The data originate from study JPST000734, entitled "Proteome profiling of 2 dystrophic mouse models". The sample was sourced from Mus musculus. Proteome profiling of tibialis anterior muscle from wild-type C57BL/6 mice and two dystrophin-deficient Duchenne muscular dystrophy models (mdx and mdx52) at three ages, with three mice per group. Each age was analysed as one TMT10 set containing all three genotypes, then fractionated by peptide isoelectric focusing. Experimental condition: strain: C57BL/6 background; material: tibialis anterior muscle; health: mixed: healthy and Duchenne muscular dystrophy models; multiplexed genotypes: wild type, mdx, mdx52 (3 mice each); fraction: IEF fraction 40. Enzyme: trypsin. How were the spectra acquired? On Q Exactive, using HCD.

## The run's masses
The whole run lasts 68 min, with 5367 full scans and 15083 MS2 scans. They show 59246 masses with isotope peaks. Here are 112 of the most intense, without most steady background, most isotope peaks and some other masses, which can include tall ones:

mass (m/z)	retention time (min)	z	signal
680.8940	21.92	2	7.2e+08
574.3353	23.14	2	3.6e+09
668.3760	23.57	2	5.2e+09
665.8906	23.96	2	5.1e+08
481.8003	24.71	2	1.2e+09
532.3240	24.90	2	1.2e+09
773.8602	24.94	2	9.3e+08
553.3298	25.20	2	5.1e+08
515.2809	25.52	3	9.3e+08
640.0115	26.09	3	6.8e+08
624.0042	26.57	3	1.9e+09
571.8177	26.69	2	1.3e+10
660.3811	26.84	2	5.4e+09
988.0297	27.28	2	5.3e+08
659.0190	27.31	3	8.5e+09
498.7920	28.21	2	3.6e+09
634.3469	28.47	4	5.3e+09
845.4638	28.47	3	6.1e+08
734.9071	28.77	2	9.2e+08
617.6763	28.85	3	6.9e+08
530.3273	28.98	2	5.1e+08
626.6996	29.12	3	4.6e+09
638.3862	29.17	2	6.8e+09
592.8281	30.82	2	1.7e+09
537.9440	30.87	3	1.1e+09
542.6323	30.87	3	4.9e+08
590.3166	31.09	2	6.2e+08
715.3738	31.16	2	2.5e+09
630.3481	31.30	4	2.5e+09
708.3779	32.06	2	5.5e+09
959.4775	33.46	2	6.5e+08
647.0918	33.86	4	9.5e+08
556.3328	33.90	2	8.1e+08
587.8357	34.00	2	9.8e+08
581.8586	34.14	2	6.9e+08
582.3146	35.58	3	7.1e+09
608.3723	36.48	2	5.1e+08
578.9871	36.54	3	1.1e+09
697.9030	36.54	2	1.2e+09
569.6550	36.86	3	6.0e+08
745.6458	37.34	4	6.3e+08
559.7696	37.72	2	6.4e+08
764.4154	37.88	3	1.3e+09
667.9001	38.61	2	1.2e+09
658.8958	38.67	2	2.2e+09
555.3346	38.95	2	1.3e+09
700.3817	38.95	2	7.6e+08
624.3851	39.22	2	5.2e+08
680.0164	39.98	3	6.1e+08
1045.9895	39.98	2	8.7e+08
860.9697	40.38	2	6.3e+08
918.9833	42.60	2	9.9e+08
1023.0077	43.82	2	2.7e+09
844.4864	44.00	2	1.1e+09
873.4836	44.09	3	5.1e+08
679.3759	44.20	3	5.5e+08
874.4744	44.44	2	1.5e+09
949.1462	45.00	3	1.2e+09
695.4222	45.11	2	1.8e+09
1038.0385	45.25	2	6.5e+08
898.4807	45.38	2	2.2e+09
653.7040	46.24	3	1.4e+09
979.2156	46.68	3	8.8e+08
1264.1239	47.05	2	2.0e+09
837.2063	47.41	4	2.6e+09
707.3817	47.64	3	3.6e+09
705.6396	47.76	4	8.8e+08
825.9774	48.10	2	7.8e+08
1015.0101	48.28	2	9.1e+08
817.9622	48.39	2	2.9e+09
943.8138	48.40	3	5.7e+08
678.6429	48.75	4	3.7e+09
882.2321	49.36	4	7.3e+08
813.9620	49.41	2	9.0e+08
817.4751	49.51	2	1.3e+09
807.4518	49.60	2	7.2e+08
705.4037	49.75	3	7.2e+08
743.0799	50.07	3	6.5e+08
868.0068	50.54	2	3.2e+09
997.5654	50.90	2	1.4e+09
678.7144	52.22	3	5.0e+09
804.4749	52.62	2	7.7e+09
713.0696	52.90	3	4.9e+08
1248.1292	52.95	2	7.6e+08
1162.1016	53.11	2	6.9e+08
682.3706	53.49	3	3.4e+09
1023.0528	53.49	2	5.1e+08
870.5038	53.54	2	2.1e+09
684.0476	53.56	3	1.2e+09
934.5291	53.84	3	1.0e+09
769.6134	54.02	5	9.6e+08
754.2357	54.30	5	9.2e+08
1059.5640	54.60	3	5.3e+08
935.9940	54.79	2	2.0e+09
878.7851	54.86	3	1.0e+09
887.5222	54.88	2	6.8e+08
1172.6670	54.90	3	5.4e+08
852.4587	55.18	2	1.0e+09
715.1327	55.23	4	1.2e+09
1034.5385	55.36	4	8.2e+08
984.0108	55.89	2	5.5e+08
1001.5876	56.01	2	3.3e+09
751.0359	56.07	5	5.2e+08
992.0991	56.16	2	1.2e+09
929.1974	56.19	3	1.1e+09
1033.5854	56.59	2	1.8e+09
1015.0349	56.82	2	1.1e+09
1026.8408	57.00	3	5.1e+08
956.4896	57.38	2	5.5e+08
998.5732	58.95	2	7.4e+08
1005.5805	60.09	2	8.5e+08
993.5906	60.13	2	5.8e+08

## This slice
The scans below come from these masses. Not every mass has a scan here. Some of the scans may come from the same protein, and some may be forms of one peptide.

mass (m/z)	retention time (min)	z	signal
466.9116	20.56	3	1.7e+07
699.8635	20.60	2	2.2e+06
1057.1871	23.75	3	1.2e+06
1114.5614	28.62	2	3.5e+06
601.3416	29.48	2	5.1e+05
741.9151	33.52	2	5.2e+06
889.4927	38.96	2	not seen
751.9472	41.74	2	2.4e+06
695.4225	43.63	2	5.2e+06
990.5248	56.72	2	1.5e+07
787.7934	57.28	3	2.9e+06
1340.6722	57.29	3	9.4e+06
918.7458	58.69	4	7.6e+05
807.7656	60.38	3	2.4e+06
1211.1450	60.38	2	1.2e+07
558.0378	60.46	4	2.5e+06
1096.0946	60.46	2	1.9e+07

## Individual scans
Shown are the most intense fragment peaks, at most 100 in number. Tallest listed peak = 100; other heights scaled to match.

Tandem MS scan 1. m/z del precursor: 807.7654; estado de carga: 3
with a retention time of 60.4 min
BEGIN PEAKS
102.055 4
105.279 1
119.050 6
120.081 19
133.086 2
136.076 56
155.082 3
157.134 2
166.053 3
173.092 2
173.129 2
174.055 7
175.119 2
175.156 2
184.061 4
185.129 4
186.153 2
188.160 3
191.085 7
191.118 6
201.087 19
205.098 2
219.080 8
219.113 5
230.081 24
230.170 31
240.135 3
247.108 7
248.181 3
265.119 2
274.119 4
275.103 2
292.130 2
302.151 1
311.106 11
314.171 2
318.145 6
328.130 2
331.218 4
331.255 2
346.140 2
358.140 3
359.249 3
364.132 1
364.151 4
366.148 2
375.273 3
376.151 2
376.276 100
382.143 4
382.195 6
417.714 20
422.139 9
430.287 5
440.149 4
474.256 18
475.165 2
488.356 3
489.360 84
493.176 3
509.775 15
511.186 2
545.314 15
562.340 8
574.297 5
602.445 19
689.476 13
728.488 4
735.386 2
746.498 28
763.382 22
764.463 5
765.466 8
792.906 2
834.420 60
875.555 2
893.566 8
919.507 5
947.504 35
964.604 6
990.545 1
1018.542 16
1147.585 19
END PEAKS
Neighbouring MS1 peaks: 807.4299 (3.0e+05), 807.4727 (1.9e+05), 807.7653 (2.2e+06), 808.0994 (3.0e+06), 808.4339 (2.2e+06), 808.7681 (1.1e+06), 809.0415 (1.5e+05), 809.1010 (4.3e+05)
Matched peaks: 102.055 [imm. E], 120.081 [imm. F], 136.076 [imm. Y], 157.134 [int AL-CO], 173.092 [int AE-CO], 185.129 [int AL], 191.085 [int M[+15.9949]A-CO], 191.118 [int AF-CO], 201.087 [int AE], 205.098 [int FG], 219.080 [int M[+15.9949]A], 219.113 [int AF], 230.170 [cleaved tag], 274.119 [int FGS-H2O], 292.130 [int FGS], 311.106 [int YM[+15.9949]], 314.171 [int LAE], 331.218 [b1], 346.140 [int AEY-H2O], 359.249 [y1-NH3], 364.151 [int AEY], 366.148 [int M[+15.9949]AF], 376.276 [y1], 382.143 [int YM[+15.9949]A], 422.139 [int EYM[+15.9949]-H2O], 430.287 [b2], 440.149 [int EYM[+15.9949]], 489.360 [y2], 511.186 [int AEYM[+15.9949]], 545.314 [b3], 602.445 [y3], 689.476 [y4], 728.488 [y5-H2O], 735.386 [a4], 746.498 [y5], 763.382 [b4], 834.420 [b5], 875.555 [y6-H2O], 893.566 [y6], 919.507 [a6], 947.504 [b6], 964.604 [y7], 990.545 [a7], 1018.542 [b7], 1147.585 [b8]
Best candidate: [+229.1629]-TVDW[+31.9898]ALAEYM[+15.9949]AFGSLLK[+229.1629] 90%
Source protein: 2-oxoglutarate dehydrogenase complex component E1 (Ogdh, Q60597)

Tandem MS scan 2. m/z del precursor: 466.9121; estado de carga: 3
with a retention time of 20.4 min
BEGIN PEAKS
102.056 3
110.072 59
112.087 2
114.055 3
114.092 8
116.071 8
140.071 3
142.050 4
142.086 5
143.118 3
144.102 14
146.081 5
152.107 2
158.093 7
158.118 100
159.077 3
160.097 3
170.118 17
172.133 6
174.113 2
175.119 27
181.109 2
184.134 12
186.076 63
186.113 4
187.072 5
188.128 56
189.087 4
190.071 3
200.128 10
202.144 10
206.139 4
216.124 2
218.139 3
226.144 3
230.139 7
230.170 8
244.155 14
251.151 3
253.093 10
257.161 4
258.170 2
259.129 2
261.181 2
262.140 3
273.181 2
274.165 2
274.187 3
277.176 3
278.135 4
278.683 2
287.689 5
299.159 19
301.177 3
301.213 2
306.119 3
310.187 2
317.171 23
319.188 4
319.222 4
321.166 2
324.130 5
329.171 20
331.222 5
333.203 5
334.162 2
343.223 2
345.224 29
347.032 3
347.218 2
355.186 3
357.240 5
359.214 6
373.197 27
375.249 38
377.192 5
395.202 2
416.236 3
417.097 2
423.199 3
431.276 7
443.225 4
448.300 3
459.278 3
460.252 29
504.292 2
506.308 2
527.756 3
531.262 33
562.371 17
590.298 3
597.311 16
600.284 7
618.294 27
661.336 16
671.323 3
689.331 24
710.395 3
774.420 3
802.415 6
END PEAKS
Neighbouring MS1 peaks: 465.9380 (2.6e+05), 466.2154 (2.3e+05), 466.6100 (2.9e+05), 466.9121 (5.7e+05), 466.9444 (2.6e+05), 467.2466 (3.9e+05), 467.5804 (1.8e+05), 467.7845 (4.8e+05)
Matched peaks: 102.056 [imm. E], 110.072 [imm. H], 112.087 [imm. R-NH3], 158.093 [y1-NH3], 175.119 [y1], 230.170 [cleaved tag], 257.161 [y2-NH3], 274.187 [y2], 299.159 [y5^2+], 324.130 [int HDA], 331.222 [a1], 345.224 [y3], 359.214 [b1], 416.236 [b2], 423.199 [int HDAV], 443.225 [y4-NH3], 460.252 [y4], 527.756 [b8^2+], 531.262 [b3], 590.298 [a4], 597.311 [y5], 600.284 [b4-H2O], 618.294 [b4], 661.336 [a5], 671.323 [b5-H2O], 689.331 [b5], 710.395 [y6], 774.420 [a6], 802.415 [b6]
Best candidate: [+229.1629]-EGDSALHDAVR 99%
Source protein: Ankyrin repeat domain-containing protein 2 (Ankrd2, Q9WV06)

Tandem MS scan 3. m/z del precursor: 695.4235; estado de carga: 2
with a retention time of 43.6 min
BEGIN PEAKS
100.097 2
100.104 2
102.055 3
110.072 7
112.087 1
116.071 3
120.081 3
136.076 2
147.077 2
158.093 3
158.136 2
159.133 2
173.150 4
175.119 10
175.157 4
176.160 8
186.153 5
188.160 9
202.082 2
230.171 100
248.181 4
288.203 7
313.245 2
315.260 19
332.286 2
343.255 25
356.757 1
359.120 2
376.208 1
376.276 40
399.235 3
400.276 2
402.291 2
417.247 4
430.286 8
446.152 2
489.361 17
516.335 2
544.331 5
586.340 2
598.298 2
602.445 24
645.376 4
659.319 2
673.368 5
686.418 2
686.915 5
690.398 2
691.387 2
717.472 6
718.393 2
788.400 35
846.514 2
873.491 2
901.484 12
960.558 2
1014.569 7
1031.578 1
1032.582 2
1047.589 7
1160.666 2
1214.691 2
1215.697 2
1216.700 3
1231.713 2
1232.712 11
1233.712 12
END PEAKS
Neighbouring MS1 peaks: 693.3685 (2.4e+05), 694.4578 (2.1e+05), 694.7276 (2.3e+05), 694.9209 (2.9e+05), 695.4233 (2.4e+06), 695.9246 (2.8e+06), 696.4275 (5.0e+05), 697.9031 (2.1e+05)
Matched peaks: 102.055 [imm. E], 202.082 [int SN], 230.171 [cleaved tag], 315.260 [a1], 343.255 [b1], 359.120 [int NED], 376.276 [y1], 402.291 [a2], 430.286 [b2], 446.152 [int SNED], 489.361 [y2], 516.335 [a3], 544.331 [b3], 602.445 [y3], 645.376 [a4], 673.368 [b4], 686.418 [precursor-H2O^2+], 686.915 [precursor-NH3^2+], 717.472 [y4], 788.400 [b5], 846.514 [y5], 873.491 [a6], 901.484 [b6], 960.558 [y6], 1014.569 [b7], 1047.589 [y7]
Best candidate: [+229.1629]-LSNEDILK[+229.1629] 99%
Source protein: Dedicator of cytokinesis protein 11 (Dock11, A2AF47)

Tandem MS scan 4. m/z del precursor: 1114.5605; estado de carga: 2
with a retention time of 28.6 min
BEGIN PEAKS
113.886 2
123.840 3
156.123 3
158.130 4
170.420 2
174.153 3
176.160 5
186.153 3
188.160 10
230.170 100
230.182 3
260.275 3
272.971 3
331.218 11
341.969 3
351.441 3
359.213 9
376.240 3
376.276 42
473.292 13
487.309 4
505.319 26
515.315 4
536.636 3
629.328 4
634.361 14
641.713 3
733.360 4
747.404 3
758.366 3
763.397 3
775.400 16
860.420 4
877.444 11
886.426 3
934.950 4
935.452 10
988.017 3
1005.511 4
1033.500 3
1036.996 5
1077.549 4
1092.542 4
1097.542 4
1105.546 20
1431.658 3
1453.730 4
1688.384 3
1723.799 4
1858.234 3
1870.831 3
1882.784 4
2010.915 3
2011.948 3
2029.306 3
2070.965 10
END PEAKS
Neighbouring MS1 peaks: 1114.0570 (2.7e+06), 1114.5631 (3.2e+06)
Matched peaks: 230.170 [cleaved tag], 331.218 [a1], 359.213 [b1], 376.276 [y1], 487.309 [y2-H2O], 505.319 [y2], 515.315 [b2], 629.328 [b3-NH3], 634.361 [y3], 747.404 [a4], 758.366 [b4-NH3], 763.397 [y4], 775.400 [b4], 860.420 [y5-NH3], 877.444 [y5], 886.426 [b5-NH3], 934.950 [y13^2+], 935.452 [y13^2+ isotope], 1005.511 [y6], 1033.500 [b6-NH3], 1105.546 [precursor-NH3^2+]
Best candidate: [+229.1629]-ERMEQFTAQNEEEK[+229.1629] at M+1 95%
Source protein: Synaptopodin-2 (Synpo2, Q91YE8)

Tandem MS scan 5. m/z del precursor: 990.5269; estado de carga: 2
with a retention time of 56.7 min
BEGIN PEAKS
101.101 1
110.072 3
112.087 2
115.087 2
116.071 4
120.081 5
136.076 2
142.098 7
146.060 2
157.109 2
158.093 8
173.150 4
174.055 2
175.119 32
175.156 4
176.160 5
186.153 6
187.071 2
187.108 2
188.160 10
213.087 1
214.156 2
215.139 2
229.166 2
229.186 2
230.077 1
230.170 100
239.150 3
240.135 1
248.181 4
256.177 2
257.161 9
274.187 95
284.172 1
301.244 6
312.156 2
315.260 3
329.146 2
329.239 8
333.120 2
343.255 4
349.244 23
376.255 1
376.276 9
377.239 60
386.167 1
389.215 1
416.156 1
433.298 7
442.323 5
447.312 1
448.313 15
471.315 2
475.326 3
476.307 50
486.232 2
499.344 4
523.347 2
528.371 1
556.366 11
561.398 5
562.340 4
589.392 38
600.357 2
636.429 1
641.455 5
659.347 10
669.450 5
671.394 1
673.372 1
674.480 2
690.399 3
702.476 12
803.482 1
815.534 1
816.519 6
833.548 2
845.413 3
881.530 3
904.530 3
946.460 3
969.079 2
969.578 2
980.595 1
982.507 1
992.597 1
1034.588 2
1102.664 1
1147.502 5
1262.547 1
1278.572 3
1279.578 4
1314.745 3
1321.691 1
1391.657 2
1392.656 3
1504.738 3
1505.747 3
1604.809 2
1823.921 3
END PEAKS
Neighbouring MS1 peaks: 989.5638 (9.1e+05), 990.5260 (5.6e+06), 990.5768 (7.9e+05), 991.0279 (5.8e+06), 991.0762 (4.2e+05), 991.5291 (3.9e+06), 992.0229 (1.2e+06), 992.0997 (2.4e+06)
Matched peaks: 112.087 [imm. R-NH3], 120.081 [imm. F], 157.109 [y1-H2O], 158.093 [y1-NH3], 175.119 [y1], 187.071 [int GE], 230.077 [int ND], 230.170 [cleaved tag], 256.177 [y2-H2O], 257.161 [y2-NH3], 274.187 [y2], 329.146 [int VND], 333.120 [int NW[+31.9898]], 349.244 [a1], 377.239 [b1], 386.167 [int GVND], 389.215 [y3], 448.313 [a2], 476.307 [b2], 486.232 [y4-NH3], 561.398 [a3], 589.392 [b3], 659.347 [y6], 674.480 [a4], 702.476 [b4], 816.519 [b5], 845.413 [y8], 946.460 [y9], 1034.588 [b6], 1147.502 [y10-NH3], 1278.572 [y11], 1279.578 [y11 isotope], 1321.691 [b9], 1391.657 [y12], 1392.656 [y12 isotope], 1504.738 [y13], 1505.747 [y13 isotope]
Best candidate: [+229.1629]-FVLINW[+31.9898]TGEGVNDVR 90%
Source protein: Drebrin-like protein (Dbnl, Q62418)

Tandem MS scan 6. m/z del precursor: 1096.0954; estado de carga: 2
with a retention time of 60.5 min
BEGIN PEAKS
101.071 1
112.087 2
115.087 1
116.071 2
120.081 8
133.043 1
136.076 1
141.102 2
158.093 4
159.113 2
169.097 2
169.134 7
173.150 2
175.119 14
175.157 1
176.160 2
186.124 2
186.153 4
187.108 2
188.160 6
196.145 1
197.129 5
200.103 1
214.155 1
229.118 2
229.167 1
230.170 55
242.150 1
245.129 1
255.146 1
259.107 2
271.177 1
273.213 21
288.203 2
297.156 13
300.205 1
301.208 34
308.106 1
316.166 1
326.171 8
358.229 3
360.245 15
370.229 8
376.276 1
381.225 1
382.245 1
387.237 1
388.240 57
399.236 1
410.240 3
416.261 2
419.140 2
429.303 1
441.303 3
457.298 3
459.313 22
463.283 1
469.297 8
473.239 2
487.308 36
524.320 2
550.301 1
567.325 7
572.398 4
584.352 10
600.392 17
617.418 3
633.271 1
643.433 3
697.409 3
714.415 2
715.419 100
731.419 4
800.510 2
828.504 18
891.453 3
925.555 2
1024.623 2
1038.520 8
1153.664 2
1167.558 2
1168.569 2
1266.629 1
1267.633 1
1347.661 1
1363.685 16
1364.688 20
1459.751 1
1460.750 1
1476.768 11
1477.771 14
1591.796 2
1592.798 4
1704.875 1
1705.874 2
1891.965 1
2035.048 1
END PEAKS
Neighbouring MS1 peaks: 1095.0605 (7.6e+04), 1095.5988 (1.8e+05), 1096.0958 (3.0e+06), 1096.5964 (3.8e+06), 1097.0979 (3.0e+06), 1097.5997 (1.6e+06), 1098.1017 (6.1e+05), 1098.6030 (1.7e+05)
Matched peaks: 101.071 [imm. Q], 112.087 [imm. R-NH3], 120.081 [imm. F], 133.043 [imm. C(cam)], 141.102 [int PA-CO], 158.093 [y1-NH3], 159.113 [int SV-CO], 169.097 [int PA], 169.134 [int PV-CO], 175.119 [y1], 187.108 [int SV], 197.129 [int PV], 200.103 [int AQ], 214.155 [int QL-CO], 229.118 [int LD], 230.170 [cleaved tag], 242.150 [int QL], 245.129 [int FP], 271.177 [y2-NH3], 273.213 [a1], 288.203 [y2], 297.156 [int PAQ], 301.208 [b1], 308.106 [int FC[+57.0215]], 316.166 [int FPA], 326.171 [int DLP], 360.245 [a2], 370.229 [b2-H2O], 388.240 [b2], 399.236 [y3-NH3], 410.240 [int PAQL], 416.261 [y3], 459.313 [a3], 469.297 [b3-H2O], 473.239 [int PVEF], 487.308 [b3], 567.325 [y5-NH3], 572.398 [a4], 584.352 [y5], 600.392 [b4], 633.271 [int PVEFC[+57.0215]], 697.409 [b5-H2O], 715.419 [b5], 731.419 [y6], 800.510 [a6], 828.504 [b6], 891.453 [y7], 925.555 [b7], 1024.623 [b8], 1038.520 [y8], 1153.664 [b9], 1167.558 [y9], 1168.569 [y9 isotope], 1266.629 [y10], 1267.633 [y10 isotope], 1363.685 [y11], 1364.688 [y11 isotope], 1459.751 [y12-NH3], 1460.750 [y12-NH3 isotope], 1476.768 [y12], 1477.771 [y12 isotope], 1591.796 [y13], 1592.798 [y13 isotope], 1704.875 [b13], 1705.874 [b13 isotope]
Best candidate: [+229.1629]-ASVLDLPVEFC[+57.0215]FPAQLR 99%
Source protein: Muscular LMNA-interacting protein (Mlip, Q5FW52)

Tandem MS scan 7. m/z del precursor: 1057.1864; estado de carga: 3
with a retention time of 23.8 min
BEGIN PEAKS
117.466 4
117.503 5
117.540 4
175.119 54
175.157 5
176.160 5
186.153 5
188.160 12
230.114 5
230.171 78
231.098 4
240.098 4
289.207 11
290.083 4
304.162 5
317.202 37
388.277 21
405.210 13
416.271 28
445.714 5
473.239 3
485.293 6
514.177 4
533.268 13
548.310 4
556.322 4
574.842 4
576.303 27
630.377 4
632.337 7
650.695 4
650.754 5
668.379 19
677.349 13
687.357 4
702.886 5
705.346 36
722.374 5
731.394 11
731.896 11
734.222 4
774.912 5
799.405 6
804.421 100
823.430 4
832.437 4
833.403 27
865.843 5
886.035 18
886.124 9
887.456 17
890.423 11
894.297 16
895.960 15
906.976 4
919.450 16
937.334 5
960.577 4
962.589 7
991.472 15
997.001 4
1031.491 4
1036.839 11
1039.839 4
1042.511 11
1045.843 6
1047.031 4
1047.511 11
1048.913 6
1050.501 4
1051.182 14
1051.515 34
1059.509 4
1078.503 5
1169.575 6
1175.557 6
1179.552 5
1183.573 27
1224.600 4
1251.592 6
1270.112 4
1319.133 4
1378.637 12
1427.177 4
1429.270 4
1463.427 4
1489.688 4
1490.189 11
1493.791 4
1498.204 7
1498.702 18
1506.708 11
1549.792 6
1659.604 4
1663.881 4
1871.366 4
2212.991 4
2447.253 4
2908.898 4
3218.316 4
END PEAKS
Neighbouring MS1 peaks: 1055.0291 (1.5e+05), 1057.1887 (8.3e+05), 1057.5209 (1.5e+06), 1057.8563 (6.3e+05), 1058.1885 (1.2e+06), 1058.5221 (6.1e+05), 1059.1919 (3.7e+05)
Matched peaks: 175.119 [y1], 230.114 [int QT], 230.171 [cleaved tag], 231.098 [int TE], 289.207 [a1], 290.083 [int C[+57.0215]E], 304.162 [y2], 317.202 [b1], 388.277 [a2], 405.210 [y3], 416.271 [b2], 533.268 [y4], 548.310 [a3], 576.303 [b3], 630.377 [int SGK[+229.1629]Q], 632.337 [y5], 677.349 [a4], 702.886 [y10^2+], 705.346 [b4], 731.394 [y11^2+], 731.896 [y11^2+ isotope], 774.912 [y12^2+], 804.421 [y7], 833.403 [b5], 887.456 [y14-NH3^2+], 890.423 [b6], 895.960 [y14^2+], 919.450 [y8], 991.472 [b7], 1047.511 [y9], 1051.182 [precursor-H2O^3+], 1051.515 [precursor-NH3^3+], 1078.503 [b8], 1179.552 [b9], 1183.573 [b18^2+], 1224.600 [y21-NH3^2+], 1427.177 [y24^2+], 1489.688 [b12-H2O]
Best candidate: [+229.1629]-SVC[+57.0215]EQGTSTAEQNSGK[+229.1629]QDATVQTER 99%
Source protein: TP53-binding protein 1 (Tp53bp1, P70399)

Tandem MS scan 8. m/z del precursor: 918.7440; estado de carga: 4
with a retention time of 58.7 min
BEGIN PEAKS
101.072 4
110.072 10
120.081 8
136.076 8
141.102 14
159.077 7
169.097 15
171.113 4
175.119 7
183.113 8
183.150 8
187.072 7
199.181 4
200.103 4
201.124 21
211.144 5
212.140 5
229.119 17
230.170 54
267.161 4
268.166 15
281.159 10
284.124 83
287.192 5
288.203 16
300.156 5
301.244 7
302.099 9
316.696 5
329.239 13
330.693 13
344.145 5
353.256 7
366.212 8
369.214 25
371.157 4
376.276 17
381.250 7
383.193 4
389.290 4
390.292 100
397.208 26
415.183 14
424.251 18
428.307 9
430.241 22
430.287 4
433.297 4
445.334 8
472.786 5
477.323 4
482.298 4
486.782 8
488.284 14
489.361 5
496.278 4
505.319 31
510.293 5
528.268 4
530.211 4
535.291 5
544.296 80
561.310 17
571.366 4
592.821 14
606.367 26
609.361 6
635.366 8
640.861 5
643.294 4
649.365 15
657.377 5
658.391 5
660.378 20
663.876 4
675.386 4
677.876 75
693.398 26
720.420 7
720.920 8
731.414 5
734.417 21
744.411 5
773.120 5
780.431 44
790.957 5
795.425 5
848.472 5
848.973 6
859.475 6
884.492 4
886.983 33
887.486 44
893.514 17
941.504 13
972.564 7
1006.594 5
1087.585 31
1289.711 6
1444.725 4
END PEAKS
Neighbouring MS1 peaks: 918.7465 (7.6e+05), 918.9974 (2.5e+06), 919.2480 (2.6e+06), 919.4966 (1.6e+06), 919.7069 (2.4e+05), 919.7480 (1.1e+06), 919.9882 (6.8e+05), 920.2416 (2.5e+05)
Matched peaks: no ion series assigned
Best candidate: unidentified

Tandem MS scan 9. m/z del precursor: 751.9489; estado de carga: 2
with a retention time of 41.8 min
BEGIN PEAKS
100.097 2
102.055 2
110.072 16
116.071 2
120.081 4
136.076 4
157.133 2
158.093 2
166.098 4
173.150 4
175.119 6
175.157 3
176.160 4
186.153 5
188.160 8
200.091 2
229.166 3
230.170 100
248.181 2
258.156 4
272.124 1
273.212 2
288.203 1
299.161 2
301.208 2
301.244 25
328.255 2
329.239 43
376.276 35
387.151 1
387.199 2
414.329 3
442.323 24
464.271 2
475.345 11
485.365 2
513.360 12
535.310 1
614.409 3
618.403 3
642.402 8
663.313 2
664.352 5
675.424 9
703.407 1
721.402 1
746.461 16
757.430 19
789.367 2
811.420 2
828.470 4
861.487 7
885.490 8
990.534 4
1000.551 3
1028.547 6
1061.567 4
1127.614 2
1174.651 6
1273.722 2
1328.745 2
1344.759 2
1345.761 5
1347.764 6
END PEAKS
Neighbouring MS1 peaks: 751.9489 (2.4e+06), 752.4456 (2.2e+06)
Matched peaks: 102.055 [imm. E], 230.170 [cleaved tag], 272.124 [int AGE[+14.0157]], 301.244 [a1], 329.239 [b1], 376.276 [y1], 387.151 [int AEDA], 414.329 [a2], 442.323 [b2], 475.345 [y2], 485.365 [a3], 513.360 [b3], 614.409 [a4], 618.403 [y3], 642.402 [b4], 675.424 [y4], 746.461 [y5], 757.430 [b5], 828.470 [b6], 861.487 [y6], 885.490 [b7], 990.534 [y7], 1000.551 [a8], 1028.547 [b8], 1061.567 [y8], 1127.614 [b9], 1174.651 [y9]
Best candidate: [+229.1629]-VLAEDAGE[+14.0157]VK[+229.1629] 90%
Source protein: Obscurin (Obscn, A2AAJ9)

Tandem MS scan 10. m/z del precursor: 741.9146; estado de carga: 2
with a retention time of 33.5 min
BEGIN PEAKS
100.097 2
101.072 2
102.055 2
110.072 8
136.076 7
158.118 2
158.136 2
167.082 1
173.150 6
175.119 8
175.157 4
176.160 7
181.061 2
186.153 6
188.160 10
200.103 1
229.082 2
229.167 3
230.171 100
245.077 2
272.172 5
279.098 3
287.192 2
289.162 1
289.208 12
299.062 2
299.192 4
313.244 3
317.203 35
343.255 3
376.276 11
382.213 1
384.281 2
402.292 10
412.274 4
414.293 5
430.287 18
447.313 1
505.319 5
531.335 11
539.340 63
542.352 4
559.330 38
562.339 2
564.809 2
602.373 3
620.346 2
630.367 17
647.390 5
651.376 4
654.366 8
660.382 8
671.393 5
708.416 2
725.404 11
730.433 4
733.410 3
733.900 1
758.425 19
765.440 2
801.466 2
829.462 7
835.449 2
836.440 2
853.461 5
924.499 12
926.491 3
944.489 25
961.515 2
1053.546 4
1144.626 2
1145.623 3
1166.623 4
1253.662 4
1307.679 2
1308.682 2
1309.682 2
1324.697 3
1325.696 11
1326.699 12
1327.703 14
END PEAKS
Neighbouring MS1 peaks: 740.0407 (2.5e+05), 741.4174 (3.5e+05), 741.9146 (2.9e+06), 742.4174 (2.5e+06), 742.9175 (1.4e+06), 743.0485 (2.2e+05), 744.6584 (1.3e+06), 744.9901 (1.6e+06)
Matched peaks: 101.072 [imm. Q], 102.055 [imm. E], 136.076 [imm. Y], 200.103 [int AQ], 230.171 [cleaved tag], 289.208 [a1], 317.203 [b1], 402.292 [a2], 412.274 [b2-H2O], 430.287 [b2], 531.335 [a3], 539.340 [y2], 559.330 [b3], 602.373 [a4], 630.367 [b4], 651.376 [b8^2+], 654.366 [y3], 725.404 [y4], 730.433 [a5], 758.425 [b5], 801.466 [a6], 829.462 [b6], 835.449 [y5-H2O], 836.440 [y5-NH3], 853.461 [y5], 924.499 [y6], 944.489 [b7], 1053.546 [y7], 1166.623 [y8]
Best candidate: [+229.1629]-SLEAQADK[+229.1629]Y 99%
Source protein: Tropomyosin beta chain (Tpm2, P58774)

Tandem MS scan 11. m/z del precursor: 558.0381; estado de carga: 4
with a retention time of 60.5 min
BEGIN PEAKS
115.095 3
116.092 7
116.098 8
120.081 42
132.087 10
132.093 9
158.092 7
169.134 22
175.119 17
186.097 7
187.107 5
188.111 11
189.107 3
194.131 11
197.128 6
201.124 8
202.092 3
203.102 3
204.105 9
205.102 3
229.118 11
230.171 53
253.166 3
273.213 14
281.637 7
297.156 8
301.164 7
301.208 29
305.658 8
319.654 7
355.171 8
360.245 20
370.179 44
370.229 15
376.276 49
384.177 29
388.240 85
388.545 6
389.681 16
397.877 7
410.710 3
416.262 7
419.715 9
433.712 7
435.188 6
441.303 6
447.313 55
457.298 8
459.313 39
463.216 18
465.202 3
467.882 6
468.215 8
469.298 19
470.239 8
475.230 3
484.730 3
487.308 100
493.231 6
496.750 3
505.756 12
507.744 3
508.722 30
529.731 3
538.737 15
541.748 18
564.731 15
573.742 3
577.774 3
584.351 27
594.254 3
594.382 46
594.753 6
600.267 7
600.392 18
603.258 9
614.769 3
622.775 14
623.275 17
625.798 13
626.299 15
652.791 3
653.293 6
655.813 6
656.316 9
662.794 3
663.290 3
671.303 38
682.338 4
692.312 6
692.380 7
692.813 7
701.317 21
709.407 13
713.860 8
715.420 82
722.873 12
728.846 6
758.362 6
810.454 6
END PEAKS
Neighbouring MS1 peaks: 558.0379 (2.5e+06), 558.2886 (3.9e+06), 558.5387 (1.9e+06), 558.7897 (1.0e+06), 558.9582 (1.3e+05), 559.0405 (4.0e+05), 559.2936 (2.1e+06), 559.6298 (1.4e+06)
Matched peaks: no ion series assigned
Best candidate: unknown

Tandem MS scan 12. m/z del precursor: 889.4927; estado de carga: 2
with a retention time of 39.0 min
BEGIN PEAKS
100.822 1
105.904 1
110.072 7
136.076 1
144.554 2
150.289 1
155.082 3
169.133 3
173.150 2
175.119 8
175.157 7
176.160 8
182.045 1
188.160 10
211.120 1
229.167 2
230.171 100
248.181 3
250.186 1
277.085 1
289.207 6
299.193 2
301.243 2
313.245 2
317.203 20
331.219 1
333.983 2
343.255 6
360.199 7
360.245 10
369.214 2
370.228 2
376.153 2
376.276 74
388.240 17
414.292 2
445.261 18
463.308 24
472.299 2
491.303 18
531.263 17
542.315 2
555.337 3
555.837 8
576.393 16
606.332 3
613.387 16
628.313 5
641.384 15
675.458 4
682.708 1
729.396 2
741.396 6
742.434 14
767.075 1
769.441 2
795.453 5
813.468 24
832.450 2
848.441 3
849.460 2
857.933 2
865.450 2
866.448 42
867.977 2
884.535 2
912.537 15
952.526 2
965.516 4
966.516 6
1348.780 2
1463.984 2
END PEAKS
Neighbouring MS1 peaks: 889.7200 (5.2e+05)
Matched peaks: 136.076 [imm. Y], 155.082 [int GP], 230.171 [cleaved tag], 289.207 [a1], 317.203 [b1], 360.245 [a2], 369.214 [int PVTA], 370.228 [b2-H2O], 376.153 [int PYD], 376.276 [y1], 388.240 [b2], 445.261 [b3], 491.303 [y2], 542.315 [b4], 606.332 [y3], 613.387 [a5], 641.384 [b5], 742.434 [b6], 795.453 [b7-H2O], 813.468 [b7], 848.441 [y5-H2O], 866.448 [y5], 912.537 [b8], 965.516 [y6]
Best candidate: [+229.1629]-SAGPVTAVPYDDK[+229.1629] 99%
Source protein: Tudor domain-containing protein 3 (Tdrd3, Q91W18)

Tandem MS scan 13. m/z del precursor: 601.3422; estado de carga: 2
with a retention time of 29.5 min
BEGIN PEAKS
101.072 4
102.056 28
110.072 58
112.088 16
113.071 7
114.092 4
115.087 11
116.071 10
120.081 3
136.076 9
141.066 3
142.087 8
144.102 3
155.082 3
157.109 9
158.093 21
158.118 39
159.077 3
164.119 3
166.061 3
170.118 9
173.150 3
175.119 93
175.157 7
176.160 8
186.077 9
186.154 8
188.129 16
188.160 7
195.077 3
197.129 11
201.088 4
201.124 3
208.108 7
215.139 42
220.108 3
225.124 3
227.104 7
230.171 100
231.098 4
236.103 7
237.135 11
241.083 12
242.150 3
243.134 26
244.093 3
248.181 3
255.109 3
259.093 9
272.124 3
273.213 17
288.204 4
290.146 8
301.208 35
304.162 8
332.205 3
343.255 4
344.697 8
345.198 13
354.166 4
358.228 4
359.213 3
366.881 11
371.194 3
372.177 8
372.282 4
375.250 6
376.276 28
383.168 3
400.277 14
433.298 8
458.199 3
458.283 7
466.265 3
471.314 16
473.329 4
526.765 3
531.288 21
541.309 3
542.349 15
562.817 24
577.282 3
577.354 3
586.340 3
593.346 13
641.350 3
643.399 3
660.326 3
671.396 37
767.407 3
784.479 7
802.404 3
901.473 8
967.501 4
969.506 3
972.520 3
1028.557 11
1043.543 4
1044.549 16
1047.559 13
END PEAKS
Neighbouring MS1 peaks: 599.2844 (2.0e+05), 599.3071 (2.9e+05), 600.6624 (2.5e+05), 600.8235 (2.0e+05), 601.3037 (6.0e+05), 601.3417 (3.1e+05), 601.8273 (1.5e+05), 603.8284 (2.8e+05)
Matched peaks: 101.072 [imm. Q], 102.056 [imm. E], 112.088 [imm. R-NH3], 157.109 [y1-H2O], 158.093 [y1-NH3], 175.119 [y1], 230.171 [cleaved tag], 242.150 [int VAA], 272.124 [int AAE], 273.213 [a1], 290.146 [y2], 301.208 [b1], 371.194 [int ELQ], 372.282 [a2], 400.277 [b2], 471.314 [b3], 531.288 [y4], 542.349 [b4], 643.399 [a5], 660.326 [y5], 671.396 [b5], 784.479 [b6], 802.404 [y7], 901.473 [y8]
Best candidate: [+229.1629]-AVAAELQDR 99%
Source protein: Coiled-coil and C2 domain-containing protein 2A (Cc2d2a, Q8CFW7)

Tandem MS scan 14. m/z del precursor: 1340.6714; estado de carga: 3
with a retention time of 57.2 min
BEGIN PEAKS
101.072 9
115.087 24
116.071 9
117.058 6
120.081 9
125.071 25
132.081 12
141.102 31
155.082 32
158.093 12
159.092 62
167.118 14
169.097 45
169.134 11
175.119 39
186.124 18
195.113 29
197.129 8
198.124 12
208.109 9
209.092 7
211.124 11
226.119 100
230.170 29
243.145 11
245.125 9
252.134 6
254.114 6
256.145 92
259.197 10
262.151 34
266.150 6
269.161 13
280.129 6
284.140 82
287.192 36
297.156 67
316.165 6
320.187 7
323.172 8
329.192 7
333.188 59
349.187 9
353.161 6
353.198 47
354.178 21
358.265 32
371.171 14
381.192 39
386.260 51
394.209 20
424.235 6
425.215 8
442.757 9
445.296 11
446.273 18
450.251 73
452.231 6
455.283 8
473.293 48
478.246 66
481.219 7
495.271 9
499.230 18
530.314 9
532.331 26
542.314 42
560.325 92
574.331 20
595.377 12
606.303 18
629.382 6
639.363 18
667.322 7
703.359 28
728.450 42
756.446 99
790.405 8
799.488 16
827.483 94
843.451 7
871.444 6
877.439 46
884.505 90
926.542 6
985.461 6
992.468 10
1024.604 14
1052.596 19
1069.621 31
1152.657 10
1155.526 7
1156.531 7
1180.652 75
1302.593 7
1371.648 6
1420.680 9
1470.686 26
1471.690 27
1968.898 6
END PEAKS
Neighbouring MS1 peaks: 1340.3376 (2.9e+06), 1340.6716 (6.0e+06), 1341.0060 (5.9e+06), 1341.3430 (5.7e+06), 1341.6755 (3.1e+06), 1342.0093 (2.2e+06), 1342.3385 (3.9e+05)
Matched peaks: 101.072 [imm. Q], 120.081 [imm. F], 141.102 [int PA-CO], 155.082 [int GP], 158.093 [y1-NH3], 159.092 [imm. W], 167.118 [int PP-CO], 169.097 [int PA], 169.134 [int PV-CO], 175.119 [y1], 195.113 [int PP], 197.129 [int PV], 198.124 [int QP-CO], 226.119 [int QP], 230.170 [cleaved tag], 245.125 [y2-NH3], 256.145 [int PW-CO], 259.197 [a1], 262.151 [y2], 266.150 [int PAP], 284.140 [int PW], 287.192 [b1], 297.156 [int PAQ], 316.165 [y3-NH3], 323.172 [int QPP], 333.188 [y3], 353.161 [int PWS-H2O], 354.178 [int GPAQ], 358.265 [a2], 371.171 [int PWS], 381.192 [int PPW], 386.260 [b2], 394.209 [int PAQP], 445.296 [a3], 446.273 [y4], 452.231 [int PAPW], 455.283 [b3-H2O], 473.293 [b3], 478.246 [int PPPW], 499.230 [int PWSQ], 532.331 [a4], 542.314 [b4-H2O], 560.325 [b4], 574.331 [y5], 606.303 [int PPWPQ], 639.363 [b5-H2O], 667.322 [int PAPWSQ], 703.359 [int PPPWPQ], 728.450 [a6], 756.446 [b6], 790.405 [y7], 799.488 [a7], 827.483 [b7], 877.439 [y8], 884.505 [b8], 992.468 [y9], 1024.604 [a10], 1052.596 [b10], 1152.657 [a11], 1155.526 [y10], 1156.531 [y10 isotope], 1180.652 [b11], 1302.593 [y11], 1371.648 [y24^2+], 1470.686 [y13], 1471.690 [y13 isotope], 1968.898 [y17]
Best candidate: [+229.1629]-GVSSPVAGPAQPPPWPQPAPWSQPAFYDSSEQIASR at M+1 98%
Source protein: Synaptopodin-2 (Synpo2, Q91YE8)

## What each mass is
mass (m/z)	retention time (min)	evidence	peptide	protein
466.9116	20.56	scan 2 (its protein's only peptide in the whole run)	[+229.1629]-EGDSALHDAVR	Ankrd2 (rests on one peptide)
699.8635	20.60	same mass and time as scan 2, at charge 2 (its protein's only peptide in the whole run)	[+229.1629]-EGDSALHDAVR	Ankrd2 (rests on one peptide)
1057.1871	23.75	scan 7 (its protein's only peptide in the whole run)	[+229.1629]-SVC[+57.0215]EQGTSTAEQNSGK[+229.1629]QDATVQTER	Tp53bp1 (rests on one peptide)
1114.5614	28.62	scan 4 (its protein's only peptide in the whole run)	[+229.1629]-ERMEQFTAQNEEEK[+229.1629] at M+1	Synpo2 (rests on one peptide)
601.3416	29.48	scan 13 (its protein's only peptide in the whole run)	[+229.1629]-AVAAELQDR	Cc2d2a (rests on one peptide)
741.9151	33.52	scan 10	[+229.1629]-SLEAQADK[+229.1629]Y	Tpm2
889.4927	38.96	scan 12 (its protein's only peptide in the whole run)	[+229.1629]-SAGPVTAVPYDDK[+229.1629]	Tdrd3 (rests on one peptide)
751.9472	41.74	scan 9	[+229.1629]-VLAEDAGE[+14.0157]VK[+229.1629]	Obscn
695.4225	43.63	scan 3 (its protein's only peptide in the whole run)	[+229.1629]-LSNEDILK[+229.1629]	Dock11 (rests on one peptide)
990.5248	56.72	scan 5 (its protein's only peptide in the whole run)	[+229.1629]-FVLINW[+31.9898]TGEGVNDVR	Dbnl (rests on one peptide)
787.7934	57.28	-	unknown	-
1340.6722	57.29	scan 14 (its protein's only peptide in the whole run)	[+229.1629]-GVSSPVAGPAQPPPWPQPAPWSQPAFYDSSEQIASR at M+1	Synpo2 (rests on one peptide)
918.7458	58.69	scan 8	unknown	-
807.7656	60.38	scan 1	[+229.1629]-TVDW[+31.9898]ALAEYM[+15.9949]AFGSLLK[+229.1629]	Ogdh
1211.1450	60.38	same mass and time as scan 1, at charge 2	[+229.1629]-TVDW[+31.9898]ALAEYM[+15.9949]AFGSLLK[+229.1629]	Ogdh
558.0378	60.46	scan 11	unknown	-
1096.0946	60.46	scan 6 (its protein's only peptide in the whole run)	[+229.1629]-ASVLDLPVEFC[+57.0215]FPAQLR	Mlip (rests on one peptide)

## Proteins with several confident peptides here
- Scans 4 and 14: 2 peptides of Synaptopodin-2 (Synpo2, Q91YE8). These scans cover residues 493-506 and 627-662 of its 1087 residues.